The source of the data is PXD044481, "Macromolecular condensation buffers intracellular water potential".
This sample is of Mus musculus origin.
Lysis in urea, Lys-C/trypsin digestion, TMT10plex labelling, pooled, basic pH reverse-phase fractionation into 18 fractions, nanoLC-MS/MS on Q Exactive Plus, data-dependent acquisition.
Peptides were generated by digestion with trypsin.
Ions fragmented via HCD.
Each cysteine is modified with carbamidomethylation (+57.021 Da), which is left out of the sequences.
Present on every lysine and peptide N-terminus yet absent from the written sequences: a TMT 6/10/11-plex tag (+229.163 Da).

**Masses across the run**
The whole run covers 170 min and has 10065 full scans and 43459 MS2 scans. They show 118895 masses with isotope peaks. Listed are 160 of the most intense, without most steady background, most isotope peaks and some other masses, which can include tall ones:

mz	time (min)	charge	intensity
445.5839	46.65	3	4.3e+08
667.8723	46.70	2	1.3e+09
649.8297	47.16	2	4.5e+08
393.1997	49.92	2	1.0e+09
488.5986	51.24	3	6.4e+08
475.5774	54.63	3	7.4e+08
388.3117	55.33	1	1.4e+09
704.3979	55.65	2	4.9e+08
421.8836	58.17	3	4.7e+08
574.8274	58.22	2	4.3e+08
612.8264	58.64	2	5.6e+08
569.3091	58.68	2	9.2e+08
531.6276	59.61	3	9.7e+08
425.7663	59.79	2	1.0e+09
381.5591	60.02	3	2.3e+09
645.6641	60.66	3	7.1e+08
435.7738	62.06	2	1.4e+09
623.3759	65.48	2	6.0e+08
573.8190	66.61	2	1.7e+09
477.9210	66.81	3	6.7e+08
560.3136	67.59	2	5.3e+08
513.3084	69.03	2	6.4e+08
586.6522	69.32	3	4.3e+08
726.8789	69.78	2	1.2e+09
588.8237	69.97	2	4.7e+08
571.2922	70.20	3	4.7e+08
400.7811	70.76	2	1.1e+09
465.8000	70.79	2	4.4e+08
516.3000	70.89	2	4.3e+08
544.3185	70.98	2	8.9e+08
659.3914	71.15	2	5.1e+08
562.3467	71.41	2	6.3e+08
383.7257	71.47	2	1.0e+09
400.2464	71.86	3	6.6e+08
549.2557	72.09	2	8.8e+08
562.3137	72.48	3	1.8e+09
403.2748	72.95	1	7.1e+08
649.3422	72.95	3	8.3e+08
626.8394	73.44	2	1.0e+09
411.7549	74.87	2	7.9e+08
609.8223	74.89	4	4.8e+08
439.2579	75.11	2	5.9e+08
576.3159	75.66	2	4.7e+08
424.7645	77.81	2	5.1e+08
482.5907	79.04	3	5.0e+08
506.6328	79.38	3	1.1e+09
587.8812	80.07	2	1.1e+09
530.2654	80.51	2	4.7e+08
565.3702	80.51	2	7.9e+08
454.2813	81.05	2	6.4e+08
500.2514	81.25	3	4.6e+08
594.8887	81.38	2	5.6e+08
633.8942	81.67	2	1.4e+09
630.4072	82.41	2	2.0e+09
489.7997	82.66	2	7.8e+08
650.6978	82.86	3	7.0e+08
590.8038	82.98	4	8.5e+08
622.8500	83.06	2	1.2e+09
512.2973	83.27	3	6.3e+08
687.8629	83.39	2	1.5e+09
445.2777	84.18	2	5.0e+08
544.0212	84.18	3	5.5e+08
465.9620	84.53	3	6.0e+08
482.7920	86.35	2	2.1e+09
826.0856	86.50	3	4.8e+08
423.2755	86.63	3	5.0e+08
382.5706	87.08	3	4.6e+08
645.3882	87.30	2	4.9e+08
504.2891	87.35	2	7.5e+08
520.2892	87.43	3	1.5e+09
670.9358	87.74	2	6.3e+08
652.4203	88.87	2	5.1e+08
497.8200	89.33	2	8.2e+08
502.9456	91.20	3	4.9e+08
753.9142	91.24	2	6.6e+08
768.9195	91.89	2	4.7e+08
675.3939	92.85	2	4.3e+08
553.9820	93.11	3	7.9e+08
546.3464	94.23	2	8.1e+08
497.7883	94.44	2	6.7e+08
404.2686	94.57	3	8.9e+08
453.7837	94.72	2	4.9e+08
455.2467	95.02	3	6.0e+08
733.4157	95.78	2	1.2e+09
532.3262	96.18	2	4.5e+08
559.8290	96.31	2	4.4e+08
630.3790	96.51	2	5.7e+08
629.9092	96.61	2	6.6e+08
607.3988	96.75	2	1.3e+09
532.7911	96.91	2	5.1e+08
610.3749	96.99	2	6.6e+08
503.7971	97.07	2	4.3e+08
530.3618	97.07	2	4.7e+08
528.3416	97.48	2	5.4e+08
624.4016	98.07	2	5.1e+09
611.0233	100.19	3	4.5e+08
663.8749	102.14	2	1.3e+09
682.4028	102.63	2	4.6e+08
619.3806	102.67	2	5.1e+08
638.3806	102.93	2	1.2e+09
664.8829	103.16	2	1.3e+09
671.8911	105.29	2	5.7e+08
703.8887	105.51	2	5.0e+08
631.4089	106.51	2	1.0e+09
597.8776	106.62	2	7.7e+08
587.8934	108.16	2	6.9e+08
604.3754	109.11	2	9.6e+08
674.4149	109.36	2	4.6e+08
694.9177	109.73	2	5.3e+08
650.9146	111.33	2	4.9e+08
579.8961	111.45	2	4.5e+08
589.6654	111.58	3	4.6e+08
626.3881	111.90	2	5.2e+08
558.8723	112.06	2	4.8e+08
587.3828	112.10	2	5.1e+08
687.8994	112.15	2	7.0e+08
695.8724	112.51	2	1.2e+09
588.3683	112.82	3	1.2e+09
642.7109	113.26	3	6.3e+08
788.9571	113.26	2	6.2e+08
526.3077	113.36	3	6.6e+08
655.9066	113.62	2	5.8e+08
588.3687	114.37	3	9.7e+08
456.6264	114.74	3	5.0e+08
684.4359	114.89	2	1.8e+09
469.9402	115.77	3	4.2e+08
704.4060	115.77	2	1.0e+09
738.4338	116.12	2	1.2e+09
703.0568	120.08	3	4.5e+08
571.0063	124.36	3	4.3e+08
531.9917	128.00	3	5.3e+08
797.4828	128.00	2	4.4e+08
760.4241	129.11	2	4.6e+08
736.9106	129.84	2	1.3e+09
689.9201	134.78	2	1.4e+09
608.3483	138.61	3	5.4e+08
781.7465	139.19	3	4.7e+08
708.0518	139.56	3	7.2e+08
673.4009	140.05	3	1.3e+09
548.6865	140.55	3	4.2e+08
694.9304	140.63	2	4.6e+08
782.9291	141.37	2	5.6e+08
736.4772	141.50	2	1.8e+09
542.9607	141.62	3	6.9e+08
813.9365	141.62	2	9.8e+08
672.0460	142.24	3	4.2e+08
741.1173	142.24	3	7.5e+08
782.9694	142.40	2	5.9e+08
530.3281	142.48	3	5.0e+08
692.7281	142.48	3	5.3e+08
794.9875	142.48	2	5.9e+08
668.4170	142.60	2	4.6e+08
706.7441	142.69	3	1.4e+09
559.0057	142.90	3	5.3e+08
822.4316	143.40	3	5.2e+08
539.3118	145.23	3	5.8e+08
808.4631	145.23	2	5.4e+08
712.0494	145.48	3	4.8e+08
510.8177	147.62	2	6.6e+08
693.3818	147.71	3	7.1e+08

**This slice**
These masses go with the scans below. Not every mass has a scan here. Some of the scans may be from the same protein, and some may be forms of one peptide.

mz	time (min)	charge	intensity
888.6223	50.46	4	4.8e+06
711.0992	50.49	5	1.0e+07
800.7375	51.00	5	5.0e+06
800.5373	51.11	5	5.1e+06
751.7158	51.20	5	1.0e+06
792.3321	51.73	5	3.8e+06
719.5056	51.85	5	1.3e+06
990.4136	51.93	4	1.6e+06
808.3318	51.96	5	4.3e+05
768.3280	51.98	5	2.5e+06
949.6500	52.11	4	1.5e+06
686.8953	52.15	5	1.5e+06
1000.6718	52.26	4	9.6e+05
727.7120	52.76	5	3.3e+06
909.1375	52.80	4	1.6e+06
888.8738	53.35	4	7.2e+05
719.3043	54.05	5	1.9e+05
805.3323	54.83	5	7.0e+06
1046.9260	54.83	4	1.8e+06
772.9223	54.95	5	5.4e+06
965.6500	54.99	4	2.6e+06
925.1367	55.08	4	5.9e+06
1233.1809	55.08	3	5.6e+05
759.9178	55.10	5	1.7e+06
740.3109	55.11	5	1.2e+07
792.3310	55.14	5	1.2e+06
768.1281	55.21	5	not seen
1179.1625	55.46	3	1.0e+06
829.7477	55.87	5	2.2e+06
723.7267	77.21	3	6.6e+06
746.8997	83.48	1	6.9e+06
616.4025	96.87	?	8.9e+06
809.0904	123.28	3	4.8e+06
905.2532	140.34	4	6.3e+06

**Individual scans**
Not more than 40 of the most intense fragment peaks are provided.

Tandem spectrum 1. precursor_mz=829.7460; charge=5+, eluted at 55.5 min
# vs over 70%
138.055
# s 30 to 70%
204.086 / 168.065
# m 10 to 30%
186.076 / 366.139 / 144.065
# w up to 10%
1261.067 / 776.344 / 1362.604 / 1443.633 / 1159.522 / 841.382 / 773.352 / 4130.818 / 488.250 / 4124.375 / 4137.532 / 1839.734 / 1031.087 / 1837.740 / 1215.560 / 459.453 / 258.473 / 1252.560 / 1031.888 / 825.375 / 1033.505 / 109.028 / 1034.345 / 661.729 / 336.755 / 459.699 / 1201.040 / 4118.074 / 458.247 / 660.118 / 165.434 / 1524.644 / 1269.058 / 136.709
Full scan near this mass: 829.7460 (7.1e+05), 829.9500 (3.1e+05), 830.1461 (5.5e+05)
Interpreted peaks: -
Top candidate: unknown

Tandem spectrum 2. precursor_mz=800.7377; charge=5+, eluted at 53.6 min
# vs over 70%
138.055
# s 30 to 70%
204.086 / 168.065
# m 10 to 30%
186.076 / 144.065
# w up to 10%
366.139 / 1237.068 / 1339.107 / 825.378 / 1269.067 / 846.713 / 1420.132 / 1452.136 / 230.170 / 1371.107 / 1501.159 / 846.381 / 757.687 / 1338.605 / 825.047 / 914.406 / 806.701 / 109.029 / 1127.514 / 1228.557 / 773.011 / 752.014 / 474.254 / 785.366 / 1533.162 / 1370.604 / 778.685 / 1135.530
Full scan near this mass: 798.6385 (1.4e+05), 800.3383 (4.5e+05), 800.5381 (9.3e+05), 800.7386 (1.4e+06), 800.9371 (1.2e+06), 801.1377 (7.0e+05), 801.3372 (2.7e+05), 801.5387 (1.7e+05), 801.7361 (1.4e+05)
Interpreted peaks: -
Top candidate: no confident match

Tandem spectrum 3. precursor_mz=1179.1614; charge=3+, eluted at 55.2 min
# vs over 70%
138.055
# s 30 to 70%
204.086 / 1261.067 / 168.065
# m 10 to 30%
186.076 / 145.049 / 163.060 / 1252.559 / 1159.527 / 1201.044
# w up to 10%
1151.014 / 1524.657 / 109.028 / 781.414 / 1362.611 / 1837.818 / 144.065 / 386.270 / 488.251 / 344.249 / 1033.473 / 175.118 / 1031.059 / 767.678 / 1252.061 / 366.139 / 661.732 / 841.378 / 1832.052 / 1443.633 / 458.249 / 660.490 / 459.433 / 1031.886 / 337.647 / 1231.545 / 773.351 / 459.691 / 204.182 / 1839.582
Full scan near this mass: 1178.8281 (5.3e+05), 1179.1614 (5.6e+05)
Interpreted peaks: y1 +R (175.118); b1 +R (386.270); b4 +HEE (781.414); b6++ +GH (488.251); ox HexNAc fragment (138.055); ox HexNAc fragment (144.065); ox HexNAc-2H2O (168.065); ox HexNAc-H2O (186.076); ox HexNAc (204.086); ox HexHexNAc (366.139); Y0+++ (773.351); Y0++ (1159.527); Y1++ (1261.067); Y2++ (1362.611); Y3++ (1443.633); Y4++ (1524.657)
Top candidate: RHEEGHMLN[Glycan:HexNAc2Hex5]CTCFGQGR as its M+1 isotope
ID confidence: 90%
Source protein: Fibronectin (Fn1, P11276)

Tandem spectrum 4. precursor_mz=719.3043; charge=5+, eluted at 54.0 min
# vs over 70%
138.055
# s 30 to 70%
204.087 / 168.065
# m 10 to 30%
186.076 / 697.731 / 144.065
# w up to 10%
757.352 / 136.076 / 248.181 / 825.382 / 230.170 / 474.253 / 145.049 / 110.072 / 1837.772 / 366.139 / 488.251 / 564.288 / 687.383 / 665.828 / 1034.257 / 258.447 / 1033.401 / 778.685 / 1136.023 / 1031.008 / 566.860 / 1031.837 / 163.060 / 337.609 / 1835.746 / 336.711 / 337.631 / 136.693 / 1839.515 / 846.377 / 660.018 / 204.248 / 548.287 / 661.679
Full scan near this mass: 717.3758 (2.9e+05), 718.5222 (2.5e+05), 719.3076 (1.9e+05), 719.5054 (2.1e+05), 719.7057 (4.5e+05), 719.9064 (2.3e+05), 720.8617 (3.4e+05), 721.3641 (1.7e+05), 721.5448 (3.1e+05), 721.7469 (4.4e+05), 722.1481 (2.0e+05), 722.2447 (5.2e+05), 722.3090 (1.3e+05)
Interpreted peaks: -
Top candidate: no peptide assigned

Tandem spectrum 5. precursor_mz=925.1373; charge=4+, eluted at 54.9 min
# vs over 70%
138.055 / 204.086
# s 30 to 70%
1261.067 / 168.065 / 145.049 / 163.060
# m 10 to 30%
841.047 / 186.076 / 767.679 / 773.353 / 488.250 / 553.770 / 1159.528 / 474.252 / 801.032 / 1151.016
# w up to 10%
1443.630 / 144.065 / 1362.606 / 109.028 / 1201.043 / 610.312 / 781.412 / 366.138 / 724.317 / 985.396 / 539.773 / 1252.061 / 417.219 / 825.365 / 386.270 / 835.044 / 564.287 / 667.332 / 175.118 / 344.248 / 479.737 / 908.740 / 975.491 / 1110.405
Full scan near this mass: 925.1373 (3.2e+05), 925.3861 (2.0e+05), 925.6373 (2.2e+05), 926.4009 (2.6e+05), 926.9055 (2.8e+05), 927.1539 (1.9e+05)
Interpreted peaks: y1 +R (175.118); y4 +GQG (417.219); y5 +F (564.287); y6 +C (724.317); y7 +T (825.365); y8 +C (985.396); b1 +R (386.270); b4 +HEE (781.412); b6 +GH (975.491); b6++ (488.250); b7++ +M (553.770); b8++ +L (610.312); b9++ +N (667.332); b6-NH3++ (479.737); ox HexNAc fragment (138.055); ox HexNAc fragment (144.065); ox HexNAc-2H2O (168.065); ox HexNAc-H2O (186.076); ox HexNAc (204.086); ox HexHexNAc (366.138); Y0+++ (773.353); Y1+++ (841.047); Y2+++ (908.740); Y0++ (1159.528); Y1++ (1261.067); Y2++ (1362.606); Y3++ (1443.630)
Top candidate: RHEEGHMLN[Glycan:HexNAc2Hex6]CTCFGQGR as its M+1 isotope
ID confidence: 90%
Source protein: Fibronectin (Fn1, P11276)

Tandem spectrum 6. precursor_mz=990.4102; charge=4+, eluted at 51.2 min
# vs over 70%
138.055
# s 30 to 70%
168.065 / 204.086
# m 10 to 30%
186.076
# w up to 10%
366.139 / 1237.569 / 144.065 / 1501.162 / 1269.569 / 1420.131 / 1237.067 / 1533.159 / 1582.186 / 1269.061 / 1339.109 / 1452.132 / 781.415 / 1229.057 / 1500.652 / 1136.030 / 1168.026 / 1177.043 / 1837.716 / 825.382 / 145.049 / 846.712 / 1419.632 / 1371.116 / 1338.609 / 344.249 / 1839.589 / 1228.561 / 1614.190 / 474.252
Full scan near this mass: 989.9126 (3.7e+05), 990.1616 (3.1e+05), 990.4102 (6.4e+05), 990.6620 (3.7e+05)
Interpreted peaks: -
Top candidate: no peptide assigned

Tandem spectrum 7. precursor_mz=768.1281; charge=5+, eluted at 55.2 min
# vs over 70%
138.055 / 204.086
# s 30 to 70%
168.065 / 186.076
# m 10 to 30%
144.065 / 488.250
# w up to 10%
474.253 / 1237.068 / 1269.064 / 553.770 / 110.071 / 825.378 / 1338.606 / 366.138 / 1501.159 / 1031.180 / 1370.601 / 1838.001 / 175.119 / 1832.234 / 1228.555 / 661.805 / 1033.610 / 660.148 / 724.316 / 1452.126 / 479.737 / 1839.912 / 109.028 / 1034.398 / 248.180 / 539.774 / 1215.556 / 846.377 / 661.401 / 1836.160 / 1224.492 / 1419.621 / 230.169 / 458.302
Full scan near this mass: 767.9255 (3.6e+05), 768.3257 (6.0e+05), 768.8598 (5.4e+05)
Interpreted peaks: y1 +R (175.119); y6 (724.316); y7 +T (825.378); b6++ (488.250); b6-NH3++ (479.737); ox HexNAc fragment (138.055); ox HexNAc fragment (144.065); ox HexNAc-2H2O (168.065); ox HexNAc-H2O (186.076); ox HexNAc (204.086); ox HexHexNAc (366.138); Y1+++ (846.377); Y1++ (1269.064); Y2++ (1370.601); immonium H (110.071); cleaved tag (230.169)
Top candidate: RHEEGHM[Oxidation]LN[Glycan:HexNAc5Hex3]CTCFGQGR as its M+1 isotope
ID confidence: 90%
Source protein: Fibronectin (Fn1, P11276)

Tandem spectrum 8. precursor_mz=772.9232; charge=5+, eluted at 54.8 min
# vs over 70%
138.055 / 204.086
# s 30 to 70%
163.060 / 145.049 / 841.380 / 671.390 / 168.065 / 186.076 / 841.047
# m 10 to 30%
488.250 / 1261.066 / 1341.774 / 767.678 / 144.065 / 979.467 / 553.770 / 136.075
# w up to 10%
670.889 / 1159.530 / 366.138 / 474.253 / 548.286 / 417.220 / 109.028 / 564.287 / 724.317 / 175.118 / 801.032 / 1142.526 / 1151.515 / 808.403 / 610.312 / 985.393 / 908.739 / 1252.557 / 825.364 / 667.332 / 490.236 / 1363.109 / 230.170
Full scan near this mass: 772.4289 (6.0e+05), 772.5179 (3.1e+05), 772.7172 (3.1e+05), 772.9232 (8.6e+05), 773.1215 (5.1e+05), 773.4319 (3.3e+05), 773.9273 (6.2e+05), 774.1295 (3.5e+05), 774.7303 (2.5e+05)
Interpreted peaks: y1 +R (175.118); y4 +GQG (417.220); y5 +F (564.287); y6 +C (724.317); y7 +T (825.364); y8 +C (985.393); b6++ (488.250); b7++ +M (553.770); b8++ +L (610.312); b9++ +N (667.332); ox HexNAc fragment (138.055); ox HexNAc fragment (144.065); ox HexNAc-2H2O (168.065); ox HexNAc-H2O (186.076); ox HexNAc (204.086); ox HexHexNAc (366.138); Y1+++ (841.047); Y2+++ (908.739); Y0++ (1159.530); Y1++ (1261.066); cleaved tag (230.170); Y1+++ M+1 (841.380)
Top candidate: RHEEGHMLN[Glycan:HexNAc2Hex7]CTCFGQGR as its M+2 isotope
ID confidence: 90%
Source protein: Fibronectin (Fn1, P11276)

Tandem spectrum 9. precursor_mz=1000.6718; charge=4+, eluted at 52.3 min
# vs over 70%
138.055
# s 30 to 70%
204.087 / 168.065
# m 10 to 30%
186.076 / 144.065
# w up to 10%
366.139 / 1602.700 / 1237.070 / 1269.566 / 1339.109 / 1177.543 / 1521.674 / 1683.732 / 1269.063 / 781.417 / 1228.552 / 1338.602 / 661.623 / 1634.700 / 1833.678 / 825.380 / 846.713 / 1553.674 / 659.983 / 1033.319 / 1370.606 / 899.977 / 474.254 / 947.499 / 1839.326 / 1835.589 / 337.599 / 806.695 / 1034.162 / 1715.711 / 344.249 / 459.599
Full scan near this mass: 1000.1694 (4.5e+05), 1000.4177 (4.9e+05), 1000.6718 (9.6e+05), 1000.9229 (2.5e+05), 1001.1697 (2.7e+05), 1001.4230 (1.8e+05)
Interpreted peaks: -
Top candidate: unknown

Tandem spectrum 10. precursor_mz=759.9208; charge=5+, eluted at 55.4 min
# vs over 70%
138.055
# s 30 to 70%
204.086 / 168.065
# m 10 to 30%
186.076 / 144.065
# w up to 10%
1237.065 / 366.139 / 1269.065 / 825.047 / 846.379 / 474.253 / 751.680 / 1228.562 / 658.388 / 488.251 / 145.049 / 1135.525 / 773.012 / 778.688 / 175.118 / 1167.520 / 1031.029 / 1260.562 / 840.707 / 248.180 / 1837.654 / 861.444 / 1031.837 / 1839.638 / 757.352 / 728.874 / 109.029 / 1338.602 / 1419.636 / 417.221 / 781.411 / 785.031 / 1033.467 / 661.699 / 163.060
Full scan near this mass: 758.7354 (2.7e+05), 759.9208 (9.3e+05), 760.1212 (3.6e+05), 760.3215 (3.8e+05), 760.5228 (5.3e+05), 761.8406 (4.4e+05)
Interpreted peaks: y1 +R (175.118); y4 +GQG (417.221); b4 (781.411); b6++ +GH (488.251); ox HexNAc fragment (138.055); ox HexNAc fragment (144.065); ox HexNAc-2H2O (168.065); ox HexNAc-H2O (186.076); ox HexNAc (204.086); ox HexHexNAc (366.139); Y0+++ (778.688); Y1+++ (846.379); Y0++ (1167.520); Y1++ (1269.065)
Top candidate: RHEEGHM[Oxidation]LN[Glycan:HexNAc4Hex4]CTCFGQGR as its M+1 isotope
ID confidence: 90%
Source protein: Fibronectin (Fn1, P11276)

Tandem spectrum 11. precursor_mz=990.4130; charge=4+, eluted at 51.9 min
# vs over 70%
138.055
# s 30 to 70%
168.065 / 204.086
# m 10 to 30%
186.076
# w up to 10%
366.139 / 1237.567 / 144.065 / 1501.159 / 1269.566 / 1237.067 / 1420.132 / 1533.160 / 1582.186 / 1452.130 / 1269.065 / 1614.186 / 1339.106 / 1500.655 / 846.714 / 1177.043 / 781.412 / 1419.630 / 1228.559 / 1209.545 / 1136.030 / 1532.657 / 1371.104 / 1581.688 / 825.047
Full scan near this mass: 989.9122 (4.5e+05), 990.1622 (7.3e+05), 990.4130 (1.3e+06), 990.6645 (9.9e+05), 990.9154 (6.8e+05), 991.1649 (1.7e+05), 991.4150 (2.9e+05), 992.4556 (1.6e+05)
Interpreted peaks: -
Top candidate: no reliable match

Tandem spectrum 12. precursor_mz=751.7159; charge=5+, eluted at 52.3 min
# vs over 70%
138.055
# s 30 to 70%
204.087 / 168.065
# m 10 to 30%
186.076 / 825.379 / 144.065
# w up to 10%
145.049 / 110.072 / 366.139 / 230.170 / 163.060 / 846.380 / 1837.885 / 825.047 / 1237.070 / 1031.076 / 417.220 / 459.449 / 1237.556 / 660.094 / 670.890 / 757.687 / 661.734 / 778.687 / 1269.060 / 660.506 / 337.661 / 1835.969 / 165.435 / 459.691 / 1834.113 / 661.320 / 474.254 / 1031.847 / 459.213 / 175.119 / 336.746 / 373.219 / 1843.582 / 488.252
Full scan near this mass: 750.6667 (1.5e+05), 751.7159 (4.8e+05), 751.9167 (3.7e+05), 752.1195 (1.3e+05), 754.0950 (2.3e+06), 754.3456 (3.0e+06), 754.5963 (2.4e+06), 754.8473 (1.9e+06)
Interpreted peaks: y1 +R (175.119); y4 +GQG (417.220); y7 +TCF (825.379); b6++ (488.252); ox HexNAc fragment (138.055); ox HexNAc fragment (144.065); ox HexNAc-2H2O (168.065); ox HexNAc-H2O (186.076); ox HexNAc (204.087); ox HexHexNAc (366.139); Y0+++ (778.687); Y1+++ (846.380); Y1++ (1269.060); immonium H (110.072); cleaved tag (230.170)
Top candidate: RHEEGHM[Oxidation]LN[Glycan:HexNAc3Hex5]CTCFGQGR as its M+1 isotope
ID confidence: 90%
Source protein: Fibronectin (Fn1, P11276)

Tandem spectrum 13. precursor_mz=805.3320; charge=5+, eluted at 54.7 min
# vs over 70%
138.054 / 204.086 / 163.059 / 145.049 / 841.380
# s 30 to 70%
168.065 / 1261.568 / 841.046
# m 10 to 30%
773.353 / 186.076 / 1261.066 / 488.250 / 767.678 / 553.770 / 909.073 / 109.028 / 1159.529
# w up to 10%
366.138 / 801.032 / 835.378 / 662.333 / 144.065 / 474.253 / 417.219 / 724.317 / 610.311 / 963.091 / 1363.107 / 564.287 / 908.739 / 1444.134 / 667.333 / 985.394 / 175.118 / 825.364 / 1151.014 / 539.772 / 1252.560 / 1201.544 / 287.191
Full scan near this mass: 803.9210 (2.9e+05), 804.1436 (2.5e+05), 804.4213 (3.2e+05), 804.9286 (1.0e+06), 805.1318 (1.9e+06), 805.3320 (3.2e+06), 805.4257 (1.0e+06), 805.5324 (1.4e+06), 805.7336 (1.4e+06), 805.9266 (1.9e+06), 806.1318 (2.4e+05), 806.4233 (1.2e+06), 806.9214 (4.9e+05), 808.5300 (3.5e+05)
Interpreted peaks: y1 +R (175.118); y4 +GQG (417.219); y5 +F (564.287); y6 +C (724.317); y7 +T (825.364); y8 +C (985.394); b6++ (488.250); b7++ +M (553.770); b8++ +L (610.311); b9++ +N (667.333); ox HexNAc fragment (138.054); ox HexNAc fragment (144.065); ox HexNAc-2H2O (168.065); ox HexNAc-H2O (186.076); ox HexNAc (204.086); ox HexHexNAc (366.138); Y0+++ (773.353); Y1+++ (841.046); Y2+++ (908.739); Y0++ (1159.529); Y1++ (1261.066); Y1+++ M+1 (841.380); Y2+++ M+1 (909.073); Y1++ M+1 (1261.568)
Top candidate: RHEEGHMLN[Glycan:HexNAc2Hex8]CTCFGQGR as its M+2 isotope
ID confidence: 90%
Source protein: Fibronectin (Fn1, P11276)

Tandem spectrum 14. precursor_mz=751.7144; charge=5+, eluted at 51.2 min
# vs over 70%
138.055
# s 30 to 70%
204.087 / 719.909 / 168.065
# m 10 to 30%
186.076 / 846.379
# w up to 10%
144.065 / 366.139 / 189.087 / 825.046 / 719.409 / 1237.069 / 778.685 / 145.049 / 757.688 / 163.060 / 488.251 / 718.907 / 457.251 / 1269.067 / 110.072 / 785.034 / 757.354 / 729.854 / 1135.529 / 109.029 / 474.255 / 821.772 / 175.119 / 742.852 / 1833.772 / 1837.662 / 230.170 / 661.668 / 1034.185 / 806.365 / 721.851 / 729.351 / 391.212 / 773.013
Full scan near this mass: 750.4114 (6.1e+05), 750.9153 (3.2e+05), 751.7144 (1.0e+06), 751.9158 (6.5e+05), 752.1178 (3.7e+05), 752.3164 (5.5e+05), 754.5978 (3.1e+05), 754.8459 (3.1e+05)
Interpreted peaks: -
Top candidate: unidentified

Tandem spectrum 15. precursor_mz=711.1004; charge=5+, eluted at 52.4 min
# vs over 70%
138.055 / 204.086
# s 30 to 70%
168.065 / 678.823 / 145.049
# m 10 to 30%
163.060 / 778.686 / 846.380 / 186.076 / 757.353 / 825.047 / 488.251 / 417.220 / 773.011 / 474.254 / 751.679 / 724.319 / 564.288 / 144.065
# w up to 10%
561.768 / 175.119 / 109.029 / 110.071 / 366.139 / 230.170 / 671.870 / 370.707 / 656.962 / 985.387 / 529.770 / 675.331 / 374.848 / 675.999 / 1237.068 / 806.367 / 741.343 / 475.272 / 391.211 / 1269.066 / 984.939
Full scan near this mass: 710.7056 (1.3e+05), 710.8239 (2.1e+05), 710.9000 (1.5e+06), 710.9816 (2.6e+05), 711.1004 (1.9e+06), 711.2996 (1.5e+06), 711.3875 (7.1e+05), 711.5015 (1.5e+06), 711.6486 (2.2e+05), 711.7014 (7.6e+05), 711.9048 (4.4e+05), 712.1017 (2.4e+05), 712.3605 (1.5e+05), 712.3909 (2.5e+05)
Interpreted peaks: y1 +R (175.119); y4 +GQG (417.220); y5 +F (564.288); y6 +C (724.319); y8 +CT (985.387); b4++ (391.211); b6++ +GH (488.251); b7++ +M[Oxidation] (561.768); b7+++ (374.848); b9++ +LN (675.331); ox HexNAc fragment (138.055); ox HexNAc fragment (144.065); ox HexNAc-2H2O (168.065); ox HexNAc-H2O (186.076); ox HexNAc (204.086); ox HexHexNAc (366.139); Y0+++ (778.686); Y1+++ (846.380); Y1++ (1269.066); immonium H (110.071); cleaved tag (230.170)
Top candidate: RHEEGHM[Oxidation]LN[Glycan:HexNAc2Hex5]CTCFGQGR as its M+1 isotope
ID confidence: 90%
Source protein: Fibronectin (Fn1, P11276)

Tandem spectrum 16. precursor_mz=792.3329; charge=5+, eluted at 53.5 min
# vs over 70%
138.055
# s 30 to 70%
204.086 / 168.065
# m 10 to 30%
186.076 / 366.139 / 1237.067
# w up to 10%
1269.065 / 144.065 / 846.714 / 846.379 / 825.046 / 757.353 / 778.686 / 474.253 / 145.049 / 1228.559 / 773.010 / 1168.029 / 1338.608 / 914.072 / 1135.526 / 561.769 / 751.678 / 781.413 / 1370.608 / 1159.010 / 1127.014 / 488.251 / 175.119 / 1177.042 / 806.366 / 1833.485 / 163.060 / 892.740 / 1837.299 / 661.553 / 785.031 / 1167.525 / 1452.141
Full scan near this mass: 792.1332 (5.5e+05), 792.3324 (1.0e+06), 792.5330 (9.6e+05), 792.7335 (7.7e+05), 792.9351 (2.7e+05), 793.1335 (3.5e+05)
Interpreted peaks: y1 +R (175.119); b4 (781.413); b6++ +GH (488.251); b7++ +M[Oxidation] (561.769); ox HexNAc fragment (138.055); ox HexNAc fragment (144.065); ox HexNAc-2H2O (168.065); ox HexNAc-H2O (186.076); ox HexNAc (204.086); ox HexHexNAc (366.139); Y0+++ (778.686); Y1+++ (846.379); Y2+++ (914.072); Y0++ (1167.525); Y1++ (1269.065); Y2++ (1370.608); Y1+++ M+1 (846.714); Y0++ M+1 (1168.029)
Top candidate: RHEEGHM[Oxidation]LN[Glycan:HexNAc4Hex5]CTCFGQGR as its M+1 isotope
ID confidence: 90%
Source protein: Fibronectin (Fn1, P11276)

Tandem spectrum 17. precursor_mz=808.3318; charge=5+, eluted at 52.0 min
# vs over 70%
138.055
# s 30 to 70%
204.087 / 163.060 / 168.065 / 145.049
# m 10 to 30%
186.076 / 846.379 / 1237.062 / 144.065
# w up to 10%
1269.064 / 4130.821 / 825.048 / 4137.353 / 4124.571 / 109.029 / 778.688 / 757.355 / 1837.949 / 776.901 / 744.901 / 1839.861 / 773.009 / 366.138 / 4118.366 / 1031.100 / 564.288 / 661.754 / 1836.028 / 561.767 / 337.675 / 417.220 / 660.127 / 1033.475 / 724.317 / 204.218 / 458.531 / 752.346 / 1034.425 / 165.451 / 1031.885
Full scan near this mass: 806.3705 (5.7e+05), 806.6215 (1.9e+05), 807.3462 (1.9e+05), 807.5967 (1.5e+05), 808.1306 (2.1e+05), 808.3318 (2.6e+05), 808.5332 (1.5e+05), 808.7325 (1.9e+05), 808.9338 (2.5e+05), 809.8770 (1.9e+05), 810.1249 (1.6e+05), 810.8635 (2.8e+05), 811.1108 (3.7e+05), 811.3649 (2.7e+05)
Interpreted peaks: y4 (417.220); y5 +F (564.288); y6 +C (724.317); b7++ (561.767); ox HexNAc fragment (138.055); ox HexNAc fragment (144.065); ox HexNAc-2H2O (168.065); ox HexNAc-H2O (186.076); ox HexNAc (204.087); ox HexHexNAc (366.138); Y0+++ (778.688); Y1+++ (846.379); Y1++ (1269.064)
Top candidate: RHEEGHM[Oxidation]LN[Glycan:HexNAc2Hex8]CTCFGQGR as its M+1 isotope
ID confidence: 90%
Source protein: Fibronectin (Fn1, P11276)

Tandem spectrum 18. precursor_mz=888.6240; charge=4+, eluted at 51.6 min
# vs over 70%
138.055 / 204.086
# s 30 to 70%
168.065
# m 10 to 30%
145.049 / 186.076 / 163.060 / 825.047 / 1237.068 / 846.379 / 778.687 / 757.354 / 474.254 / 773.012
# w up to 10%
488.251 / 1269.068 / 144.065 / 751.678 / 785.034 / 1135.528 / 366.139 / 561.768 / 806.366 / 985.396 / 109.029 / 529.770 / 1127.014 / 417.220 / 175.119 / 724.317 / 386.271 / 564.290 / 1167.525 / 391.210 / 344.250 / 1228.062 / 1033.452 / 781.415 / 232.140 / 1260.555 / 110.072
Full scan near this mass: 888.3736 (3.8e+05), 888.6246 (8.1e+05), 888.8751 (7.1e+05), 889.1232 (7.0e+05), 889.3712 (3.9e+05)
Interpreted peaks: y1 +R (175.119); y2 +G (232.140); y4 +GQ (417.220); y5 +F (564.290); y6 +C (724.317); y8 +CT (985.396); b1 +R (386.271); b4 +HEE (781.415); b4++ (391.210); b6++ +GH (488.251); b7++ +M[Oxidation] (561.768); ox HexNAc fragment (138.055); ox HexNAc fragment (144.065); ox HexNAc-2H2O (168.065); ox HexNAc-H2O (186.076); ox HexNAc (204.086); ox HexHexNAc (366.139); Y0+++ (778.687); Y1+++ (846.379); Y0++ (1167.525); Y1++ (1269.068); immonium H (110.072)
Top candidate: RHEEGHM[Oxidation]LN[Glycan:HexNAc2Hex5]CTCFGQGR as its M+1 isotope
ID confidence: 90%
Source protein: Fibronectin (Fn1, P11276)

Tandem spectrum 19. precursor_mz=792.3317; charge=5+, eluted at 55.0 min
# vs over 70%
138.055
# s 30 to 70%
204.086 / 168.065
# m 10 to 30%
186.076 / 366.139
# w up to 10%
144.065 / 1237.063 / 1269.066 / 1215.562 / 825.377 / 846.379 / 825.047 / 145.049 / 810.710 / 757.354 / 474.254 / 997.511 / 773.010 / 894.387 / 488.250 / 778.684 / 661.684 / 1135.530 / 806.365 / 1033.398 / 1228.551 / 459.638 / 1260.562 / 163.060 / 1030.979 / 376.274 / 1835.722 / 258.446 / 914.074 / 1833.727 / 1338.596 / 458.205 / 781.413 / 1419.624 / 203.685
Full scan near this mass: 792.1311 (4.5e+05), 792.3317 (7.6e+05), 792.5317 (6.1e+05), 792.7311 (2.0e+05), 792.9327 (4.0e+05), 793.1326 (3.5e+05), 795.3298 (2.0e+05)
Interpreted peaks: -
Top candidate: unidentified

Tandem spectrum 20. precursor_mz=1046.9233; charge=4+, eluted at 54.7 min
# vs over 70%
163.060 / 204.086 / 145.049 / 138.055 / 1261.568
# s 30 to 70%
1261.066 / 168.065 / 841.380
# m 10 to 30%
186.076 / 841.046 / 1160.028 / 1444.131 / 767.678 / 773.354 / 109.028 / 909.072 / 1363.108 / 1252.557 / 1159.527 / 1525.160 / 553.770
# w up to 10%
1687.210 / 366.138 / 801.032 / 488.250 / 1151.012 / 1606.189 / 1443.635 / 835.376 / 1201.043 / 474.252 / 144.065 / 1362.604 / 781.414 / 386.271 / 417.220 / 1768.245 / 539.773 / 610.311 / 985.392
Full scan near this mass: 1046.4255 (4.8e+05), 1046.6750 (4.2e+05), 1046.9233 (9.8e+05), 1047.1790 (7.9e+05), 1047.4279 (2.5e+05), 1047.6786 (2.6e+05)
Interpreted peaks: y4 (417.220); y8 (985.392); b1 +R (386.271); b4 +HEE (781.414); b6++ +GH (488.250); b7++ +M (553.770); b8++ +L (610.311); ox HexNAc fragment (138.055); ox HexNAc fragment (144.065); ox HexNAc-2H2O (168.065); ox HexNAc-H2O (186.076); ox HexNAc (204.086); ox HexHexNAc (366.138); Y0+++ (773.354); Y1+++ (841.046); Y0++ (1159.527); Y1++ (1261.066); Y2++ (1362.604); Y3++ (1443.635); Y1+++ M+1 (841.380); Y0++ M+1 (1160.028); Y1++ M+1 (1261.568); Y2++ M+1 (1363.108); Y3++ M+1 (1444.131)
Top candidate: RHEEGHMLN[Glycan:HexNAc2Hex9]CTCFGQGR as its M+2 isotope
ID confidence: 90%
Source protein: Fibronectin (Fn1, P11276)

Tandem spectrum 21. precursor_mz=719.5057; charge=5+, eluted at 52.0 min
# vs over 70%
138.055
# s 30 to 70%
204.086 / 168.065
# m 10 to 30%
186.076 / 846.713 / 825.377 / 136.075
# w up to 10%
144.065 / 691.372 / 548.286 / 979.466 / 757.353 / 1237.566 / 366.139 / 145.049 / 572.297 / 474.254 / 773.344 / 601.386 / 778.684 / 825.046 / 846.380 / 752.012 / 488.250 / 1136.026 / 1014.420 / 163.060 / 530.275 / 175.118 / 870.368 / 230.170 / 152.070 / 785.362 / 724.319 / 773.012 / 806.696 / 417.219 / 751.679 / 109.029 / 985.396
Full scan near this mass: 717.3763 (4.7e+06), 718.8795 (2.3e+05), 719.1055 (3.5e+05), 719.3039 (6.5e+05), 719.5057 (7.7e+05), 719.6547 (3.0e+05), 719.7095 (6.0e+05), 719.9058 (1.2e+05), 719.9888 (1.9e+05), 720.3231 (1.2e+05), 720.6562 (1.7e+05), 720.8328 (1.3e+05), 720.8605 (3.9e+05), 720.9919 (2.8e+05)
Interpreted peaks: y1 +R (175.118); y4 +GQG (417.219); y6 +CF (724.319); y8 +CT (985.396); b6++ (488.250); ox HexNAc fragment (138.055); ox HexNAc fragment (144.065); ox HexNAc-2H2O (168.065); ox HexNAc-H2O (186.076); ox HexNAc (204.086); ox HexHexNAc (366.139); Y0+++ (778.684); Y1+++ (846.380); cleaved tag (230.170); Y1+++ M+1 (846.713)
Top candidate: RHEEGHM[Oxidation]LN[Glycan:HexNAc3Hex4]CTCFGQGR as its M+2 isotope
ID confidence: 90%
Source protein: Fibronectin (Fn1, P11276)

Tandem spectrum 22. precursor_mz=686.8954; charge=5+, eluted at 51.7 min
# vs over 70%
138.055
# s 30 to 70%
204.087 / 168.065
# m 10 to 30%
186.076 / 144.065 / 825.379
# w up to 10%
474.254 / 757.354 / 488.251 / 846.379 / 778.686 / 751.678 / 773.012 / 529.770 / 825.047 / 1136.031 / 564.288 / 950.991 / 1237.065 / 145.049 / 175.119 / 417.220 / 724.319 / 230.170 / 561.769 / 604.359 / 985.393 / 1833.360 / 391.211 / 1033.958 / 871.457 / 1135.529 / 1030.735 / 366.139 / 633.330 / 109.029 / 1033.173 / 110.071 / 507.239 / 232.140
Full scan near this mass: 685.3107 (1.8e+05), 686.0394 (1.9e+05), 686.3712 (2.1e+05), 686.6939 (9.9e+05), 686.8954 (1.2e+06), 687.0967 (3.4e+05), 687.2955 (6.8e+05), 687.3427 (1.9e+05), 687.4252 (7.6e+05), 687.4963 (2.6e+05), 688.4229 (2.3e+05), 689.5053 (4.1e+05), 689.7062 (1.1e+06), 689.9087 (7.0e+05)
Interpreted peaks: y1 +R (175.119); y2 +G (232.140); y4 +GQ (417.220); y5 +F (564.288); y6 +C (724.319); y8 +CT (985.393); b4++ (391.211); b6++ +GH (488.251); b7++ +M[Oxidation] (561.769); ox HexNAc fragment (138.055); ox HexNAc fragment (144.065); ox HexNAc-2H2O (168.065); ox HexNAc-H2O (186.076); ox HexNAc (204.087); ox HexHexNAc (366.139); Y0+++ (778.686); Y1+++ (846.379); immonium H (110.071); cleaved tag (230.170)
Top candidate: RHEEGHM[Oxidation]LN[Glycan:HexNAc3Hex3]CTCFGQGR as its M+1 isotope
ID confidence: 90%
Source protein: Fibronectin (Fn1, P11276)

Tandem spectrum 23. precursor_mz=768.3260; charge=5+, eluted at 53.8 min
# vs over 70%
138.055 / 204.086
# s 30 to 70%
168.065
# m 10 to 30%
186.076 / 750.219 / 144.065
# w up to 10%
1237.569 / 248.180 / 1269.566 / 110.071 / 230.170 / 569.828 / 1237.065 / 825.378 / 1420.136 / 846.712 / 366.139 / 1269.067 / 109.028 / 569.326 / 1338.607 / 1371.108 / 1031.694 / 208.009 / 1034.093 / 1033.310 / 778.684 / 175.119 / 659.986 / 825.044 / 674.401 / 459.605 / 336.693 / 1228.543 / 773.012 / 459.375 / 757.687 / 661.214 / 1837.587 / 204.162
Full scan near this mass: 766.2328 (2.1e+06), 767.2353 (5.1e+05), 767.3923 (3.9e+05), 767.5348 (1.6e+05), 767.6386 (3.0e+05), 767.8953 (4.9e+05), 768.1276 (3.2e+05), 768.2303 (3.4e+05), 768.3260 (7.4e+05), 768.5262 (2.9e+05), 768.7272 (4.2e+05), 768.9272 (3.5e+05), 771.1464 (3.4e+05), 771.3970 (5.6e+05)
Interpreted peaks: -
Top candidate: no peptide assigned

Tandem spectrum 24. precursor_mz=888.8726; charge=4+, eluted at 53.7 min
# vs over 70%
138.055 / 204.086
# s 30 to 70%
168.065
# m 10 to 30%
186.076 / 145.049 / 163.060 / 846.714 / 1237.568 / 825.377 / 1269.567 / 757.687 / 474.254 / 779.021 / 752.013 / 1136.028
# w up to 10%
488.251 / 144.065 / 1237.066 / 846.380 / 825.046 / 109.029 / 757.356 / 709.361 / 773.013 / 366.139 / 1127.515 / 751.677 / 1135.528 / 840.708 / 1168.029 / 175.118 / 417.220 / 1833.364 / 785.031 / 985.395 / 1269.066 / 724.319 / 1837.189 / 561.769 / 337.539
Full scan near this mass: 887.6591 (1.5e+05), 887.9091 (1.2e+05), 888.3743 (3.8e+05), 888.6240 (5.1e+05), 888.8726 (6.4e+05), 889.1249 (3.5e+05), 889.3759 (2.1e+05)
Interpreted peaks: -
Top candidate: unassigned

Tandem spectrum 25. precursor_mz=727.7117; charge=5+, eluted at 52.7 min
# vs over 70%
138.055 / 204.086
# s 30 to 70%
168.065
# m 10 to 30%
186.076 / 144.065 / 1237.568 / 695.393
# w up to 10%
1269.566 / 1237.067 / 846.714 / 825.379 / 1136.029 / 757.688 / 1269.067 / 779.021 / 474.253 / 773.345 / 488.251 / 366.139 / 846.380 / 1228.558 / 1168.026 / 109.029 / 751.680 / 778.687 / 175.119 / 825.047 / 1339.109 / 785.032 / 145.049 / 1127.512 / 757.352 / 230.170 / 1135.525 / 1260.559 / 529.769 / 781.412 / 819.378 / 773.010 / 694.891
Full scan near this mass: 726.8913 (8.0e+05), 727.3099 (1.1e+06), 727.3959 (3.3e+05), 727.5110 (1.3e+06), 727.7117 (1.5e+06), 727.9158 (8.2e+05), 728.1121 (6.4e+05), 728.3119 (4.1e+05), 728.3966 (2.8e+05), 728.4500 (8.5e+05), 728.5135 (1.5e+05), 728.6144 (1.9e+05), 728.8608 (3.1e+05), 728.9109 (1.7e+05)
Interpreted peaks: y1 +R (175.119); y7 (825.379); b4 (781.412); b6++ +GH (488.251); ox HexNAc fragment (138.055); ox HexNAc fragment (144.065); ox HexNAc-2H2O (168.065); ox HexNAc-H2O (186.076); ox HexNAc (204.086); ox HexHexNAc (366.139); Y0+++ (778.687); Y1+++ (846.380); Y1++ (1269.067); cleaved tag (230.170); Y0+++ M+1 (779.021); Y1+++ M+1 (846.714); Y1++ M+1 (1269.566)
Top candidate: RHEEGHM[Oxidation]LN[Glycan:HexNAc4Hex3]CTCFGQGR as its M+2 isotope
ID confidence: 90%
Source protein: Fibronectin (Fn1, P11276)

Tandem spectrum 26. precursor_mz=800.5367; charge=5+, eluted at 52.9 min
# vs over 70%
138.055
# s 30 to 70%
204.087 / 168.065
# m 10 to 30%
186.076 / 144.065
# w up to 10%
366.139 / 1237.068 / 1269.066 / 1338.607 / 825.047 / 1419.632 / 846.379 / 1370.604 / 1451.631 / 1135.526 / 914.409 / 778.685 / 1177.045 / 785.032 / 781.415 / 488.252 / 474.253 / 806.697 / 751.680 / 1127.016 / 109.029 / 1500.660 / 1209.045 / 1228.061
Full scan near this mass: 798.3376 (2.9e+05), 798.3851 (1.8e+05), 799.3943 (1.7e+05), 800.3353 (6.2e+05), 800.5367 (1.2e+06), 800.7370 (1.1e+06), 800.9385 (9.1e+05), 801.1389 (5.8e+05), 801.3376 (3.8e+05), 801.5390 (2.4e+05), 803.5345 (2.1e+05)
Interpreted peaks: -
Top candidate: unknown

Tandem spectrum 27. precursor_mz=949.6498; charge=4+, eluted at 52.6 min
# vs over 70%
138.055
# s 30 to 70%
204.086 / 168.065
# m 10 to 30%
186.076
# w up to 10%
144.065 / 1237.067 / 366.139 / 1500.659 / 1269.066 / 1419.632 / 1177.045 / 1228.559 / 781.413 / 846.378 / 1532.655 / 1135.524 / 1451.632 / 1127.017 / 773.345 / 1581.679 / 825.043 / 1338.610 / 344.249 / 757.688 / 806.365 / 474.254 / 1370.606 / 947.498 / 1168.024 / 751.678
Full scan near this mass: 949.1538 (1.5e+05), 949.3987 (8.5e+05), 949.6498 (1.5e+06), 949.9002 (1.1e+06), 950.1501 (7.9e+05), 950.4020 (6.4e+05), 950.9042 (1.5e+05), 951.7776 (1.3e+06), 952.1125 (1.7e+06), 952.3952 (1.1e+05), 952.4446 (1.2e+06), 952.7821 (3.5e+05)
Interpreted peaks: -
Top candidate: unidentified

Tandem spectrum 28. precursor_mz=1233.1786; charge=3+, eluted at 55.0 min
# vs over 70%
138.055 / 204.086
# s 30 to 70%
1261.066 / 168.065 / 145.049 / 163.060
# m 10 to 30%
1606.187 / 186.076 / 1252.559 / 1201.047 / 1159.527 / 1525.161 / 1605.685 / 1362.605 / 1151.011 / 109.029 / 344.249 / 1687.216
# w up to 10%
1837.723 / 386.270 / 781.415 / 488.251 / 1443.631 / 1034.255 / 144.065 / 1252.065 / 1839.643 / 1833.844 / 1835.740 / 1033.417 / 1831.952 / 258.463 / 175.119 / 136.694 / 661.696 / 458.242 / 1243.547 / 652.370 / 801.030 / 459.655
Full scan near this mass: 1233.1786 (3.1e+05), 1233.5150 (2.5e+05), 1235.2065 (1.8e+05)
Interpreted peaks: y1 +R (175.119); b1 +R (386.270); b3 +HE (652.370); b4 +E (781.415); b6++ +GH (488.251); ox HexNAc fragment (138.055); ox HexNAc fragment (144.065); ox HexNAc-2H2O (168.065); ox HexNAc-H2O (186.076); ox HexNAc (204.086); Y0++ (1159.527); Y1++ (1261.066); Y2++ (1362.605); Y3++ (1443.631); Y5++ (1605.685); Y5++ M+1 (1606.187)
Top candidate: RHEEGHMLN[Glycan:HexNAc2Hex6]CTCFGQGR as its M+1 isotope
ID confidence: 90%
Source protein: Fibronectin (Fn1, P11276)

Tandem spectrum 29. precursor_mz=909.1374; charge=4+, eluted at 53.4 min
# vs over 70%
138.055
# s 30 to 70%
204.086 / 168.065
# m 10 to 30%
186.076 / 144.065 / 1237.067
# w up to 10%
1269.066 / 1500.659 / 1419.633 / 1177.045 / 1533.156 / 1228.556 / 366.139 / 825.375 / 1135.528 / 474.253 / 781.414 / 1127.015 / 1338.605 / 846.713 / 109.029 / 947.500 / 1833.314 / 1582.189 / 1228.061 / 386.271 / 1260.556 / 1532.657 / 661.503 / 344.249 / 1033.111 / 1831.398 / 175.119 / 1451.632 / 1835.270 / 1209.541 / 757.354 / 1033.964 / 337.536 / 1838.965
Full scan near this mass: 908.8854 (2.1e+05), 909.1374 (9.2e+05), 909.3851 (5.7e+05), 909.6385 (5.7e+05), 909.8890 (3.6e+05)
Interpreted peaks: y1 +R (175.119); y7 (825.375); b1 +R (386.271); b4 +HEE (781.414); ox HexNAc fragment (138.055); ox HexNAc fragment (144.065); ox HexNAc-2H2O (168.065); ox HexNAc-H2O (186.076); ox HexNAc (204.086); ox HexHexNAc (366.139); Y1++ (1269.066); Y3++ (1451.632); Y4++ (1532.657); Y4++ M+1 (1533.156)
Top candidate: RHEEGHM[Oxidation]LN[Glycan:HexNAc4Hex3]CTCFGQGR as its M+1 isotope
ID confidence: 90%
Source protein: Fibronectin (Fn1, P11276)

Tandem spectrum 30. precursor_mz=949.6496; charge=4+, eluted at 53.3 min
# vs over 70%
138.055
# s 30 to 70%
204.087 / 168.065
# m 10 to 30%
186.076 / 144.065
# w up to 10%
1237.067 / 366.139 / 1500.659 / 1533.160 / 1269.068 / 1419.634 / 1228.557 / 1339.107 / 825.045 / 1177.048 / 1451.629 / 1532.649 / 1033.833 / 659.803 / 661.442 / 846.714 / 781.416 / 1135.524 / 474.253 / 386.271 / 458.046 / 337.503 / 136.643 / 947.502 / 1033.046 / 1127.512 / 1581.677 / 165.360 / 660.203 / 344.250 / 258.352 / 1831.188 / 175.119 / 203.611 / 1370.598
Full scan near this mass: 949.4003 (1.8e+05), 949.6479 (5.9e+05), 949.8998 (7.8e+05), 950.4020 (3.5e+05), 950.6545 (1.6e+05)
Interpreted peaks: -
Top candidate: no confident match

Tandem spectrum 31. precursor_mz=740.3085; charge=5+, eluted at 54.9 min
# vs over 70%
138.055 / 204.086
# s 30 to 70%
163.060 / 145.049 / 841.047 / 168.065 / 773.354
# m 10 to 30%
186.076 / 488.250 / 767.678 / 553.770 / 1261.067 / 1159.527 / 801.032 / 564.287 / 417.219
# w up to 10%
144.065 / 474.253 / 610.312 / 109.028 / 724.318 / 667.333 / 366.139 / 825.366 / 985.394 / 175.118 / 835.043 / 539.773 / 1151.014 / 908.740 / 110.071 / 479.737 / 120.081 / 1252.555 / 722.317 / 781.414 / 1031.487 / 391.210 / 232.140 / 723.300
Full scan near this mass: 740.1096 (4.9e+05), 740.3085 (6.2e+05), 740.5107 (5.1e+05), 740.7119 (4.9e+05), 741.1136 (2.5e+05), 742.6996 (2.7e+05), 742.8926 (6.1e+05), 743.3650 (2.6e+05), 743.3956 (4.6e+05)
Interpreted peaks: y1 +R (175.118); y2 +G (232.140); y4 +GQ (417.219); y5 +F (564.287); y6 +C (724.318); y7 +T (825.366); y8 +C (985.394); b4 (781.414); b4++ (391.210); b6++ +GH (488.250); b7++ +M (553.770); b8++ +L (610.312); b9++ +N (667.333); b6-NH3++ (479.737); ox HexNAc fragment (138.055); ox HexNAc fragment (144.065); ox HexNAc-2H2O (168.065); ox HexNAc-H2O (186.076); ox HexNAc (204.086); ox HexHexNAc (366.139); Y3++++ (722.317); Y0+++ (773.354); Y1+++ (841.047); Y2+++ (908.740); Y0++ (1159.527); Y1++ (1261.067); immonium H (110.071); immonium F (120.081)
Top candidate: RHEEGHMLN[Glycan:HexNAc2Hex6]CTCFGQGR as its M+1 isotope
ID confidence: 90%
Source protein: Fibronectin (Fn1, P11276)

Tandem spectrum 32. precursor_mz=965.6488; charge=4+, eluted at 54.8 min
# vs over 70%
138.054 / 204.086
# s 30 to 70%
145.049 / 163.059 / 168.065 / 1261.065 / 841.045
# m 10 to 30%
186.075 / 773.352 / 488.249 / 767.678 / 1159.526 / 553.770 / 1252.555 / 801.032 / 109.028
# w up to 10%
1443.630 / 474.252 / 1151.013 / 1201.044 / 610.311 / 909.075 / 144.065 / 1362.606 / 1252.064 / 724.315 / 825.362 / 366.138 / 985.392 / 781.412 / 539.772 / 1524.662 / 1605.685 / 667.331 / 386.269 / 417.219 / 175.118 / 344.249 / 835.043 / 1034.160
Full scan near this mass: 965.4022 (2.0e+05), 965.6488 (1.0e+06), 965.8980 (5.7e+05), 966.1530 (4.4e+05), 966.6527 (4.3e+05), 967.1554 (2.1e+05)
Interpreted peaks: y1 +R (175.118); y4 +GQG (417.219); y6 +CF (724.315); y7 +T (825.362); y8 +C (985.392); b1 +R (386.269); b4 +HEE (781.412); b6++ +GH (488.249); b7++ +M (553.770); b8++ +L (610.311); b9++ +N (667.331); ox HexNAc fragment (138.054); ox HexNAc fragment (144.065); ox HexNAc-2H2O (168.065); ox HexNAc-H2O (186.075); ox HexNAc (204.086); ox HexHexNAc (366.138); Y0+++ (773.352); Y1+++ (841.045); Y0++ (1159.526); Y1++ (1261.065); Y2++ (1362.606); Y3++ (1443.630); Y4++ (1524.662); Y5++ (1605.685)
Top candidate: RHEEGHMLN[Glycan:HexNAc2Hex7]CTCFGQGR as its M+1 isotope
ID confidence: 90%
Source protein: Fibronectin (Fn1, P11276)

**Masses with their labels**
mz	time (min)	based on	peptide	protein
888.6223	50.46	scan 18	RHEEGHM[Oxidation]LN[Glycan:HexNAc2Hex5]CTCFGQGR as its M+1 isotope	Fn1
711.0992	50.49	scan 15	RHEEGHM[Oxidation]LN[Glycan:HexNAc2Hex5]CTCFGQGR as its M+1 isotope	Fn1
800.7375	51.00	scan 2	unassigned	-
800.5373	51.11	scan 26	unassigned	-
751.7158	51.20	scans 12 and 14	RHEEGHM[Oxidation]LN[Glycan:HexNAc3Hex5]CTCFGQGR as its M+1 isotope	Fn1
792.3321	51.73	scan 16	RHEEGHM[Oxidation]LN[Glycan:HexNAc4Hex5]CTCFGQGR as its M+1 isotope	Fn1
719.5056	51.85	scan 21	RHEEGHM[Oxidation]LN[Glycan:HexNAc3Hex4]CTCFGQGR as its M+2 isotope	Fn1
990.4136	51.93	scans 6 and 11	unassigned	-
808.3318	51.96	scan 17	RHEEGHM[Oxidation]LN[Glycan:HexNAc2Hex8]CTCFGQGR as its M+1 isotope	Fn1
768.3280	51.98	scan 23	unassigned	-
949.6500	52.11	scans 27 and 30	unassigned	-
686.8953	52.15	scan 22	RHEEGHM[Oxidation]LN[Glycan:HexNAc3Hex3]CTCFGQGR as its M+1 isotope	Fn1
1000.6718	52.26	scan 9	unassigned	-
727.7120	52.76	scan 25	RHEEGHM[Oxidation]LN[Glycan:HexNAc4Hex3]CTCFGQGR as its M+2 isotope	Fn1
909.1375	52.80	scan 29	RHEEGHM[Oxidation]LN[Glycan:HexNAc4Hex3]CTCFGQGR as its M+1 isotope	Fn1
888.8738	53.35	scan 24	unassigned	-
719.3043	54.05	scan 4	unassigned	-
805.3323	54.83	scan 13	RHEEGHMLN[Glycan:HexNAc2Hex8]CTCFGQGR as its M+2 isotope	Fn1
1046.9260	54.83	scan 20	RHEEGHMLN[Glycan:HexNAc2Hex9]CTCFGQGR as its M+2 isotope	Fn1
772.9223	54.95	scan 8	RHEEGHMLN[Glycan:HexNAc2Hex7]CTCFGQGR as its M+2 isotope	Fn1
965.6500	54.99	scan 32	RHEEGHMLN[Glycan:HexNAc2Hex7]CTCFGQGR as its M+1 isotope	Fn1
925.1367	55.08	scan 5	RHEEGHMLN[Glycan:HexNAc2Hex6]CTCFGQGR as its M+1 isotope	Fn1
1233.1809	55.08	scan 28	RHEEGHMLN[Glycan:HexNAc2Hex6]CTCFGQGR as its M+1 isotope	Fn1
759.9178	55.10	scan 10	RHEEGHM[Oxidation]LN[Glycan:HexNAc4Hex4]CTCFGQGR as its M+1 isotope	Fn1
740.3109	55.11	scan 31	RHEEGHMLN[Glycan:HexNAc2Hex6]CTCFGQGR as its M+1 isotope	Fn1
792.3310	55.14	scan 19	unassigned	-
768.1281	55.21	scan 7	RHEEGHM[Oxidation]LN[Glycan:HexNAc5Hex3]CTCFGQGR as its M+1 isotope	Fn1
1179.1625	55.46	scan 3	RHEEGHMLN[Glycan:HexNAc2Hex5]CTCFGQGR as its M+1 isotope	Fn1
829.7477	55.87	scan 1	unassigned	-
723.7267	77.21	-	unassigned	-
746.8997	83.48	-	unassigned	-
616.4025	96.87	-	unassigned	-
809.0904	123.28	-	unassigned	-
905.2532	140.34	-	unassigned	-